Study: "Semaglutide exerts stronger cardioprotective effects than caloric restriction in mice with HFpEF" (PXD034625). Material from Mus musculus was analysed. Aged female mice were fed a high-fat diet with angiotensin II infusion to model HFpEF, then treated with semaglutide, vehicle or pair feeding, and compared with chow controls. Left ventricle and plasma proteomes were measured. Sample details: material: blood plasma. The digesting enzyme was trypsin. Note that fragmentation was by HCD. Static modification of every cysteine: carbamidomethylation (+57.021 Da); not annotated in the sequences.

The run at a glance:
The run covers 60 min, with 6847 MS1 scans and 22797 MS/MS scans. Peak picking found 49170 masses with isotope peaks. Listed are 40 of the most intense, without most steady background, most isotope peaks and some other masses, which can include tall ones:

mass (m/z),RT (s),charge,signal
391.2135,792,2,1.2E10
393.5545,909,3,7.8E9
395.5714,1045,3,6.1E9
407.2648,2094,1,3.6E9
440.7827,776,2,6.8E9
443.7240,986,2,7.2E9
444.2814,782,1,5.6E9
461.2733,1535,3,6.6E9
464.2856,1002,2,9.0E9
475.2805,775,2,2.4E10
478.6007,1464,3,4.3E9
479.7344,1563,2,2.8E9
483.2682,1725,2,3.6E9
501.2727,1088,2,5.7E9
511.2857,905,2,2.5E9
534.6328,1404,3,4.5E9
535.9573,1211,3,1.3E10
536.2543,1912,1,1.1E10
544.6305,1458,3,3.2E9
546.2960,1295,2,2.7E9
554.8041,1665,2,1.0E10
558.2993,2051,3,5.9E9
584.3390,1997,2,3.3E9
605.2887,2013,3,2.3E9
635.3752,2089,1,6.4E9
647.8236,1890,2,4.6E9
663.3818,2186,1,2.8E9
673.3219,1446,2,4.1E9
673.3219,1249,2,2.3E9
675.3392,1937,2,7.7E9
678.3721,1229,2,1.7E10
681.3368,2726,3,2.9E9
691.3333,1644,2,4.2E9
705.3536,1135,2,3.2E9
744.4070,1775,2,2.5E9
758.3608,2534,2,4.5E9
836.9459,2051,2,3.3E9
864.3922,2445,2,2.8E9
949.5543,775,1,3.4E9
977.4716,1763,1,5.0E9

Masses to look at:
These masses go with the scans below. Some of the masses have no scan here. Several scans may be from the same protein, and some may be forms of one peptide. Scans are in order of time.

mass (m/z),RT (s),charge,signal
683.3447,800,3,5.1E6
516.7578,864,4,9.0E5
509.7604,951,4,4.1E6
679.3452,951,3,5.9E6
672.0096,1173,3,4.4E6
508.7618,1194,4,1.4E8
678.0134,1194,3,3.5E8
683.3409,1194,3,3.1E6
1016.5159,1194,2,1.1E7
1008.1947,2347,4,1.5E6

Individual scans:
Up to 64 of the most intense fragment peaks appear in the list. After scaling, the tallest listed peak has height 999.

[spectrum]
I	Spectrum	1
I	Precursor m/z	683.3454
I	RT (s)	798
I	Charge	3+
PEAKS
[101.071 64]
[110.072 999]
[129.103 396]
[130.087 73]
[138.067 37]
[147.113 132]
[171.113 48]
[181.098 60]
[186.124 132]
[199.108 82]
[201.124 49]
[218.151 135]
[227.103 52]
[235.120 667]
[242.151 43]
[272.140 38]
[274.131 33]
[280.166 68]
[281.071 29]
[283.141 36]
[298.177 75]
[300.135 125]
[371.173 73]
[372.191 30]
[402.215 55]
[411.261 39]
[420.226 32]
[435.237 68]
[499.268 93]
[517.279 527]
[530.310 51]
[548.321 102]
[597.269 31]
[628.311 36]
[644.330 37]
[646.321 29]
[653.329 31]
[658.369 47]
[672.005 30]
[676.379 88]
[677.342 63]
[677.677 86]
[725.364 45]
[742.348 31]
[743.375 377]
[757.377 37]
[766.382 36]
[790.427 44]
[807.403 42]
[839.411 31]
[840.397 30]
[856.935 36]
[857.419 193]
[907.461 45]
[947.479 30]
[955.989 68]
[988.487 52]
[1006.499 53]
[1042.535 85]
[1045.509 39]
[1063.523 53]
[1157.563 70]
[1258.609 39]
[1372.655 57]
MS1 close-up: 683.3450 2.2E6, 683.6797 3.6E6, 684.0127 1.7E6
Best candidate: HPTVLQNTDGKNPEPW[Oxidation]AK (prob. 90%)
Protein: Inhibitor of carbonic anhydrase (Inhca, Q9DBD0)
Labelled peaks: 101.071 immonium Q, 110.072 immonium H, 129.103 y1-H2O, 130.087 y1-NH3, 147.113 y1, 171.113 internal PT-CO, 181.098 internal PT-H2O, 186.124 internal GK, 199.108 internal PT, 201.124 y2-NH3, 218.151 y2, 227.103 internal PE, 235.120 b2, 242.151 internal LQ, 272.140 internal PW[Oxidation]-CO, 280.166 internal PTV-H2O, 298.177 internal PTV, 300.135 internal PW[Oxidation], 371.173 internal PW[Oxidation]A, 372.191 y6 2+, 402.215 y3-H2O, 411.261 internal PTVL, 420.226 y3, 435.237 b4, 499.268 y4-H2O, 517.279 y4, 530.310 b5-H2O, 548.321 b5, 597.269 internal PEPW[Oxidation]A, 628.311 y5-H2O, 644.330 b12-H2O 2+, 646.321 y5, 653.329 b12 2+, 658.369 b6-H2O, 676.379 b6, 677.342 precursor-H2O 3+, 677.677 precursor-NH3 3+, 725.364 y6-H2O, 742.348 y13-NH3 2+, 743.375 y6, 757.377 b14-H2O 2+, 766.382 b14 2+, 790.427 b7, 807.403 y14 2+, 839.411 y7-H2O, 840.397 y7-NH3, 856.935 y15 2+, 857.419 y7, 907.461 y16 2+, 947.479 y17-NH3 2+, 955.989 y17 2+, 988.487 b9-H2O, 1006.499 b9, 1042.535 y9, 1045.509 b10-H2O, 1063.523 b10, 1157.563 y10, 1258.609 y11, 1372.655 y12

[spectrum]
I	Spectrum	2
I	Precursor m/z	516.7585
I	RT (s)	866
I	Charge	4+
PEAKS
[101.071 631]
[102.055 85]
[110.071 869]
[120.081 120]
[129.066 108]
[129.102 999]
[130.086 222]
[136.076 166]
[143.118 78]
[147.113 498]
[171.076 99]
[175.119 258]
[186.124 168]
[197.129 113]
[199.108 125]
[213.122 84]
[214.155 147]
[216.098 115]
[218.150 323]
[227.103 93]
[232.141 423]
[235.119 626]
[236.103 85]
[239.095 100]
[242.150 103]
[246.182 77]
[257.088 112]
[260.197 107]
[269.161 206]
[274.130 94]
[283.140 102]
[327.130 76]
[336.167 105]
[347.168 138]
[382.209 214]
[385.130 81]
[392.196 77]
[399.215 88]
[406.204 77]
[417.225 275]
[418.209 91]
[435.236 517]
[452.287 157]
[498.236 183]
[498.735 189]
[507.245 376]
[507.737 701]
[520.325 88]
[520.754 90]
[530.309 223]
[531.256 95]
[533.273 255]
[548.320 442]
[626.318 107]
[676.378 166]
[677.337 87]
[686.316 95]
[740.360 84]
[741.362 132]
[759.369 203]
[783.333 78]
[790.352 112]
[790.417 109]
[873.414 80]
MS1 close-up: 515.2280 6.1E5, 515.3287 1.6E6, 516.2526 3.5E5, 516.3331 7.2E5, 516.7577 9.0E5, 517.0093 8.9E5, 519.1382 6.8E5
Relative to scan 1, the neutral mass is about 15.99 Da heavier. Shared peaks include scan 1's b2, b4, b5, b6, b7, y1 and y2. Moved by the same mass: that scan's y4 to 533.273, y6 to 759.369, y7 to 873.414.
Best candidate: HPTVLQNTDGKNPEPW[Dioxidation]AK (prob. 85%)
Protein: Inhibitor of carbonic anhydrase (Inhca, Q9DBD0)
Labelled peaks: 101.071 immonium Q, 102.055 immonium E, 110.071 immonium H, 129.102 y1-H2O, 130.086 y1-NH3, 147.113 y1, 218.150 y2, 235.119 b2, 336.167 b3, 417.225 b4-H2O, 418.209 y3-H2O, 435.236 b4, 520.325 a5, 530.309 b5-H2O, 533.273 y4, 548.320 b5, 676.378 b6, 686.316 y12-NH3 2+, 741.362 y6-H2O, 759.369 y6, 790.417 b7, 873.414 y7

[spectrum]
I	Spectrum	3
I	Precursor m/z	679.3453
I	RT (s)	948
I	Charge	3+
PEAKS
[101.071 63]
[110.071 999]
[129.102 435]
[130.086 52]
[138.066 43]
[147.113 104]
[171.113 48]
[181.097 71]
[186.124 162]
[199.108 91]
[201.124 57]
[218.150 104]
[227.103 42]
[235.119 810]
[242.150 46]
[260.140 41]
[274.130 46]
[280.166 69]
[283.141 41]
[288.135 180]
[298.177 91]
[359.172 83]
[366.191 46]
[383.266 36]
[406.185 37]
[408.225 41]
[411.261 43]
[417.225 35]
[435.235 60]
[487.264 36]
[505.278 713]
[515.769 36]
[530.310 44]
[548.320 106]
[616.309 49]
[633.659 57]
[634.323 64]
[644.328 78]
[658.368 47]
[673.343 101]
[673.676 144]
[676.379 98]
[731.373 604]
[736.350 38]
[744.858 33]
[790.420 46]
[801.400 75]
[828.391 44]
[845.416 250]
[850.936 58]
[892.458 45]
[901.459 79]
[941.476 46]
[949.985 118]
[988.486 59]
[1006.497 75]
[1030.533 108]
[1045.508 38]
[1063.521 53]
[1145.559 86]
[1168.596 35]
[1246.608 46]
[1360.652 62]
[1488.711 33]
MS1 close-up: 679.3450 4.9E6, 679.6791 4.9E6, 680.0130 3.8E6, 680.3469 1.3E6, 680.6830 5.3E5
Against scan 1, the neutral mass is about 12.00 Da lighter. The peaks in common include scan 1's b4, b5, b6, b7, b9, b10, y1 and y2. Shifted by that mass, divided by the ion's charge: that scan's y3 to 408.225, y4 to 505.278, y5 to 634.323, y6 to 731.373, y6 2+ to 366.191.
Best candidate: HPTVLQNTDGKNPEPW[Trp->Kynurenin]AK (prob. 90%)
Protein: Inhibitor of carbonic anhydrase (Inhca, Q9DBD0)
Labelled peaks: 101.071 immonium Q, 110.071 immonium H, 129.102 y1-H2O, 130.086 y1-NH3, 147.113 y1, 171.113 internal PT-CO, 181.097 internal PT-H2O, 186.124 internal GK, 199.108 internal PT, 201.124 y2-NH3, 218.150 y2, 227.103 internal PE, 235.119 b2, 242.150 internal LQ, 260.140 internal PW[Trp->Kynurenin]-CO, 280.166 internal PTV-H2O, 288.135 internal PW[Trp->Kynurenin], 298.177 internal PTV, 359.172 internal PW[Trp->Kynurenin]A, 366.191 y6 2+, 408.225 y3, 411.261 internal PTVL, 417.225 b4-H2O, 435.235 b4, 487.264 y8 2+, 505.278 y4, 515.769 y9 2+, 530.310 b5-H2O, 548.320 b5, 616.309 y5-H2O, 633.659 y17 3+, 634.323 y5, 644.328 b12-H2O 2+, 658.368 b6-H2O, 673.343 precursor-H2O 3+, 673.676 precursor-NH3 3+, 676.379 b6, 731.373 y6, 736.350 y13-NH3 2+, 744.858 y13 2+, 790.420 b7, 801.400 y14 2+, 828.391 y7-NH3, 845.416 y7, 850.936 y15 2+, 892.458 y16-H2O 2+, 901.459 y16 2+, 941.476 y17-NH3 2+, 949.985 y17 2+, 988.486 b9-H2O, 1006.497 b9, 1030.533 y9, 1045.508 b10-H2O, 1063.521 b10, 1145.559 y10, 1246.608 y11, 1360.652 y12, 1488.711 y13

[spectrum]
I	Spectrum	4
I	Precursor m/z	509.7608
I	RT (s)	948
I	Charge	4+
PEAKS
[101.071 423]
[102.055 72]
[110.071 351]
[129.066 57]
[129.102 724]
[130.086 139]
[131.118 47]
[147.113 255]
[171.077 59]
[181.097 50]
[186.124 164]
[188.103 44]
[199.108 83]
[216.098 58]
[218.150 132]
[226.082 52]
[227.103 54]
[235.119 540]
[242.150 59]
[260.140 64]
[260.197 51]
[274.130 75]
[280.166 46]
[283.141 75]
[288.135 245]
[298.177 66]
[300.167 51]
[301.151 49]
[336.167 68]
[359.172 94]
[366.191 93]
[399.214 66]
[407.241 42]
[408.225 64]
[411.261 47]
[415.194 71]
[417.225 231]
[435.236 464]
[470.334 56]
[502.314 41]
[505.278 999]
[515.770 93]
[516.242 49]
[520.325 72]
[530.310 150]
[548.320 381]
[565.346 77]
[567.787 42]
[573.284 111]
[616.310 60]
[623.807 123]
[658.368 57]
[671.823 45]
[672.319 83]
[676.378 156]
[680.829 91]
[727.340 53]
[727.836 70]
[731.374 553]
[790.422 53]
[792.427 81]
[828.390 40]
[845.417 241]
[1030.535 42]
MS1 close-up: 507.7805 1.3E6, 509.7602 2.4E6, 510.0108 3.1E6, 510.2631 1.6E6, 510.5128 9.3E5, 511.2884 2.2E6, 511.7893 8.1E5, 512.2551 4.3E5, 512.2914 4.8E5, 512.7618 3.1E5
Same neutral mass as scan 3, at another charge and at about the same time. Shared peaks include that scan's y2, y3, y4, y6, y6 2+, y7, y9 and y9 2+.
Best candidate: HPTVLQNTDGKNPEPW[Trp->Kynurenin]AK (prob. 90%)
Protein: Inhibitor of carbonic anhydrase (Inhca, Q9DBD0)
Labelled peaks: 101.071 immonium Q, 102.055 immonium E, 110.071 immonium H, 129.102 y1-H2O, 130.086 y1-NH3, 147.113 y1, 181.097 internal PT-H2O, 186.124 internal GK, 188.103 internal NT-CO, 199.108 internal PT, 216.098 internal NT, 218.150 y2, 227.103 internal PE, 235.119 b2, 242.150 internal LQ, 260.140 internal PW[Trp->Kynurenin]-CO, 280.166 internal PTV-H2O, 288.135 internal PW[Trp->Kynurenin], 298.177 internal PTV, 300.167 internal GKN, 301.151 internal DGK, 336.167 b3, 359.172 internal PW[Trp->Kynurenin]A, 366.191 y6 2+, 407.241 a4, 408.225 y3, 411.261 internal PTVL, 415.194 internal DGKN, 417.225 b4-H2O, 435.236 b4, 505.278 y4, 515.770 y9 2+, 520.325 a5, 530.310 b5-H2O, 548.320 b5, 573.284 y10 2+, 616.310 y5-H2O, 623.807 y11 2+, 658.368 b6-H2O, 671.823 y12-H2O 2+, 672.319 y12-NH3 2+, 676.378 b6, 680.829 y12 2+, 731.374 y6, 790.422 b7, 828.390 y7-NH3, 845.417 y7, 1030.535 y9

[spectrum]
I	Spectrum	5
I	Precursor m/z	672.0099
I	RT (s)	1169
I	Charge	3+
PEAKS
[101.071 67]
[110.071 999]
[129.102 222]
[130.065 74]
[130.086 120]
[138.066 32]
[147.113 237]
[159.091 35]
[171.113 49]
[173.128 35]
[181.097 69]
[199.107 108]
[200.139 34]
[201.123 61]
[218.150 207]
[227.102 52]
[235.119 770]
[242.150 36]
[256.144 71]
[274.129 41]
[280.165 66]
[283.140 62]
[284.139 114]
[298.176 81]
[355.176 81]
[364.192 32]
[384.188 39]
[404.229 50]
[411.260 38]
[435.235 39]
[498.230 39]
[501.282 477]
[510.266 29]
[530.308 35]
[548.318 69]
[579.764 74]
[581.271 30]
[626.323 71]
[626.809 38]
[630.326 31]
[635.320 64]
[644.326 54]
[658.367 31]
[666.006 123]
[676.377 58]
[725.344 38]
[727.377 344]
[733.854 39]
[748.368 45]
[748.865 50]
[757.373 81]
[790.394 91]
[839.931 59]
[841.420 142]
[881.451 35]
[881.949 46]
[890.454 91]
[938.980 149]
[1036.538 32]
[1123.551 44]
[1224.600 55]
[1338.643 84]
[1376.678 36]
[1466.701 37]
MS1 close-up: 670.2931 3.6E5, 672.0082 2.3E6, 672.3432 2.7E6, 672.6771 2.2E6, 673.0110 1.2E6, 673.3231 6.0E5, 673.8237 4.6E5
Compared with scan 3, this peptide measures about 22.01 Da lighter. Recurring here: scan 3's b2, b4, b5, b6, y1 and y2. Shifted by that mass, divided by the ion's charge: scan 3's y10 to 1123.551, y11 to 1224.600, y12 to 1338.643, y13 to 1466.701, y13 2+ to 733.854.
Best candidate: HPTVLQNTD[Dehydrated]GKNPEPWAK (prob. 80%) or HPTVLQNT[Dehydrated]DGKNPEPWAK (prob. 5%)
Protein: Inhibitor of carbonic anhydrase (Inhca, Q9DBD0)
Labelled peaks under the best match: 101.071 immonium Q, 110.071 immonium H, 129.102 y1-H2O, 130.086 y1-NH3, 147.113 y1, 159.091 immonium W, 171.113 internal PT-CO, 181.097 internal PT-H2O, 199.107 internal PT, 200.139 y2-H2O, 201.123 y2-NH3, 218.150 y2, 227.102 internal PE, 235.119 b2, 242.150 internal LQ, 256.144 internal PW-CO, 280.165 internal PTV-H2O, 283.140 internal D[Dehydrated]GK, 284.139 internal PW, 298.176 internal PTV, 355.176 internal PWA, 364.192 y6 2+, 384.188 internal TD[Dehydrated]GK, 404.229 y3, 411.260 internal PTVL, 435.235 b4, 501.282 y4, 530.308 b5-H2O, 548.318 b5, 581.271 internal PEPWA, 626.323 y17 3+, 630.326 y5, 635.320 b12-H2O 2+, 644.326 b12 2+, 658.367 b6-H2O, 666.006 precursor-H2O 3+, 676.377 b6, 725.344 y13-NH3 2+, 727.377 y6, 733.854 y13 2+, 748.368 b14-H2O 2+, 748.865 b14-NH3 2+, 757.373 b14 2+, 790.394 y14 2+, 839.931 y15 2+, 841.420 y7, 881.451 y16-H2O 2+, 881.949 y16-NH3 2+, 890.454 y16 2+, 938.980 y17 2+, 1123.551 y10, 1224.600 y11, 1338.643 y12, 1466.701 y13

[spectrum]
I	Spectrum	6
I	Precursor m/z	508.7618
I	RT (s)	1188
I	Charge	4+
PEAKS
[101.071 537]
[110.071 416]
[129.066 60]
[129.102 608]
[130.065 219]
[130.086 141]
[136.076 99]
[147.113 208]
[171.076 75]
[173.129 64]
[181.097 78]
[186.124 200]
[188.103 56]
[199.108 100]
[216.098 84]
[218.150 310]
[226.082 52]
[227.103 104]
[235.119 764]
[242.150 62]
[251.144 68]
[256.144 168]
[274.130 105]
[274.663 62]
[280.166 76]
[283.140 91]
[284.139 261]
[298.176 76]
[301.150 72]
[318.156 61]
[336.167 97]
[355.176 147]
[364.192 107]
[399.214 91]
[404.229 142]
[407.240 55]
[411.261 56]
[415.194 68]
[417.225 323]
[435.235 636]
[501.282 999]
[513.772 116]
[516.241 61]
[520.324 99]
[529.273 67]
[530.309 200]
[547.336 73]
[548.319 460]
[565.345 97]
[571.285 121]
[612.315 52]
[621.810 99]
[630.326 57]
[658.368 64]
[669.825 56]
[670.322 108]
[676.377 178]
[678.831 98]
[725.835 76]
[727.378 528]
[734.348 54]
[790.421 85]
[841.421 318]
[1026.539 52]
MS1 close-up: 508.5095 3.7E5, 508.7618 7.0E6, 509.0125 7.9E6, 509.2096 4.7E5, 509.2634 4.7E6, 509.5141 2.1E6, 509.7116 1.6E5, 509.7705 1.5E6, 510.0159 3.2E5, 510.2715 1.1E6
Against scan 3, the neutral mass is about 4.00 Da lighter. Recurring here: scan 3's b2, b4, b5, b6, b7, y1 and y2. Shifted by that mass, divided by the ion's charge: that scan's y3 to 404.229, y4 to 501.282, y5 to 630.326, y6 to 727.378, y6 2+ to 364.192.
Best candidate: HPTVLQNTDGKNPEPWAK (prob. 99%)
Protein: Inhibitor of carbonic anhydrase (Inhca, Q9DBD0)
Labelled peaks: 101.071 immonium Q, 110.071 immonium H, 129.102 y1-H2O, 130.086 y1-NH3, 147.113 y1, 181.097 internal PT-H2O, 186.124 internal GK, 188.103 internal NT-CO, 199.108 internal PT, 216.098 internal NT, 218.150 y2, 227.103 internal PE, 235.119 b2, 242.150 internal LQ, 251.144 y4 2+, 256.144 internal PW-CO, 274.663 b5 2+, 280.166 internal PTV-H2O, 284.139 internal PW, 298.176 internal PTV, 301.150 internal DGK, 318.156 b3-H2O, 336.167 b3, 355.176 internal PWA, 364.192 y6 2+, 404.229 y3, 407.240 a4, 411.261 internal PTVL, 415.194 internal DGKN, 417.225 b4-H2O, 435.235 b4, 501.282 y4, 513.772 y9 2+, 520.324 a5, 530.309 b5-H2O, 548.319 b5, 571.285 y10 2+, 612.315 y5-H2O, 621.810 y11 2+, 630.326 y5, 658.368 b6-H2O, 669.825 y12-H2O 2+, 670.322 y12-NH3 2+, 676.377 b6, 678.831 y12 2+, 727.378 y6, 734.348 y13-NH3 2+, 790.421 b7, 841.421 y7, 1026.539 y9

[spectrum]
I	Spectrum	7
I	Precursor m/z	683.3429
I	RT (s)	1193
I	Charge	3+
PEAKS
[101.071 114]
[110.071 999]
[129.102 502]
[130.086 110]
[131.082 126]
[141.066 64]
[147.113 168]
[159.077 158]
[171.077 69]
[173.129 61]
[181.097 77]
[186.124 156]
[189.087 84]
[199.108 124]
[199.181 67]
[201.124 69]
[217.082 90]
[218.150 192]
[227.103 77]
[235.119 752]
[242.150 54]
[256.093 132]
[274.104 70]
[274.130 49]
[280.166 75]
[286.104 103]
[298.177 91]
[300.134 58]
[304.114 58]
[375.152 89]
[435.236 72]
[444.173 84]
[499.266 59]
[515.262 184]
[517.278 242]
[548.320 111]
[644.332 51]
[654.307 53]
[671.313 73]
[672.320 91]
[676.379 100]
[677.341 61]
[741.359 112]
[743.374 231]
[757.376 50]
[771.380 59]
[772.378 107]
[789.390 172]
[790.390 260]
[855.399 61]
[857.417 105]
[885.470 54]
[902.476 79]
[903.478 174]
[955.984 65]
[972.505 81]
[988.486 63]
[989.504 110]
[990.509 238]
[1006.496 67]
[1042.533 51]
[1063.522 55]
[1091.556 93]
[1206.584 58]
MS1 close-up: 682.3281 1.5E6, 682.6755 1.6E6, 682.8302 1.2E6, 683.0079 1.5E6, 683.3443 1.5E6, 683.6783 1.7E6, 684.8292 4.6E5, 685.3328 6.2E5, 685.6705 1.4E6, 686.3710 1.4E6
Same precursor as scan 1, but 7 min later. Shared peaks include scan 1's b10, y1, y2, y4, y6, y7, y9 and y17 2+.
Best candidate: HPTVLQNTDGKNPEPW[Oxidation]AK (prob. 55%) or HPTVLQNTDGKNPEP[Oxidation]WAK (prob. 15%)
Protein: Inhibitor of carbonic anhydrase (Inhca, Q9DBD0), if the peptide is right
Labelled peaks under the best match: 101.071 immonium Q, 110.071 immonium H, 129.102 y1-H2O, 130.086 y1-NH3, 147.113 y1, 181.097 internal PT-H2O, 186.124 internal GK, 189.087 internal TD-CO, 199.108 internal PT, 201.124 y2-NH3, 217.082 internal TD, 218.150 y2, 227.103 internal PE, 235.119 b2, 242.150 internal LQ, 256.093 internal TDG-H2O, 274.104 internal TDG, 280.166 internal PTV-H2O, 298.177 internal PTV, 300.134 internal PW[Oxidation], 435.236 b4, 499.266 y4-H2O, 517.278 y4, 548.320 b5, 644.332 b12-H2O 2+, 676.379 b6, 677.341 precursor-H2O 3+, 743.374 y6, 757.376 b14-H2O 2+, 857.417 y7, 955.984 y17 2+, 988.486 b9-H2O, 1006.496 b9, 1042.533 y9, 1063.522 b10

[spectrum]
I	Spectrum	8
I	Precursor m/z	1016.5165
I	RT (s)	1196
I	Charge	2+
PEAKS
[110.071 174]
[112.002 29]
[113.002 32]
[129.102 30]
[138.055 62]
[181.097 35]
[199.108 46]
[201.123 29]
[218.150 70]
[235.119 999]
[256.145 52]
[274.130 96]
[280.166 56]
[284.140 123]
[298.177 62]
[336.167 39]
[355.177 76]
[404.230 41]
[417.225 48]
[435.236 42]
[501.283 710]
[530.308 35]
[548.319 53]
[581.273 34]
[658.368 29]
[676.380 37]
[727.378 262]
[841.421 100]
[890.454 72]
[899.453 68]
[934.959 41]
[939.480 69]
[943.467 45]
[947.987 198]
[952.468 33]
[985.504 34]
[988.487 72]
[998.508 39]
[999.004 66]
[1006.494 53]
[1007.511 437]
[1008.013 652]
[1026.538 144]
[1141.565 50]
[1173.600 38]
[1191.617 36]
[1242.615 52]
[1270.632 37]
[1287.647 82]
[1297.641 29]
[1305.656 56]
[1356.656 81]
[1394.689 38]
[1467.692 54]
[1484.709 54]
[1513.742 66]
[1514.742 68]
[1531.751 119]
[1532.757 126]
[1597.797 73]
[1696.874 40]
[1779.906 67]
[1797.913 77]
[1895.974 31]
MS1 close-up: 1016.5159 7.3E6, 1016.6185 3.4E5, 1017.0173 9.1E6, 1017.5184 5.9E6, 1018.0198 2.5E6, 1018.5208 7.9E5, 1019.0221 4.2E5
Same neutral mass as scan 6, in a different charge state and at about the same time. Recurring here: scan 6's b5, b6, y2, y3, y4, y6, y7 and y9.
Best candidate: HPTVLQNTDGKNPEPWAK (prob. 99%)
Protein: Inhibitor of carbonic anhydrase (Inhca, Q9DBD0)
Labelled peaks: 110.071 immonium H, 129.102 y1-H2O, 181.097 internal PT-H2O, 199.108 internal PT, 201.123 y2-NH3, 218.150 y2, 235.119 b2, 256.145 internal PW-CO, 280.166 internal PTV-H2O, 284.140 internal PW, 298.177 internal PTV, 336.167 b3, 355.177 internal PWA, 404.230 y3, 417.225 b4-H2O, 435.236 b4, 501.283 y4, 530.308 b5-H2O, 548.319 b5, 581.273 internal PEPWA, 658.368 b6-H2O, 676.380 b6, 727.378 y6, 841.421 y7, 890.454 y16-H2O 2+, 899.453 y16 2+, 934.959 b17-NH3 2+, 939.480 y17-NH3 2+, 943.467 b17 2+, 947.987 y17 2+, 988.487 b9-H2O, 1006.494 b9, 1007.511 precursor-H2O 2+, 1008.013 precursor-NH3 2+, 1026.538 y9, 1141.565 y10, 1173.600 b11-H2O, 1191.617 b11, 1242.615 y11, 1287.647 b12-H2O, 1305.656 b12, 1356.656 y12, 1467.692 y13-NH3, 1484.709 y13, 1513.742 b14-H2O, 1514.742 b14-H2O M+1, 1531.751 b14, 1532.757 b14 M+1, 1597.797 y14, 1696.874 y15, 1779.906 y16-H2O, 1797.913 y16

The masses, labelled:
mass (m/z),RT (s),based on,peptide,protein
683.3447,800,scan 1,HPTVLQNTDGKNPEPW[Oxidation]AK,Inhca
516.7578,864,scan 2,HPTVLQNTDGKNPEPW[Dioxidation]AK,Inhca
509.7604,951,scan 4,HPTVLQNTDGKNPEPW[Trp->Kynurenin]AK,Inhca
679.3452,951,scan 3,HPTVLQNTDGKNPEPW[Trp->Kynurenin]AK,Inhca
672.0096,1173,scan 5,HPTVLQNTD[Dehydrated]GKNPEPWAK (site uncertain),Inhca
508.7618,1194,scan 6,HPTVLQNTDGKNPEPWAK,Inhca
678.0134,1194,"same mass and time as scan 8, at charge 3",HPTVLQNTDGKNPEPWAK,Inhca
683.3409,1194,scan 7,HPTVLQNTDGKNPEPW[Oxidation]AK (uncertain),"Inhca, if the peptide is right"
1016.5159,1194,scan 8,HPTVLQNTDGKNPEPWAK,Inhca
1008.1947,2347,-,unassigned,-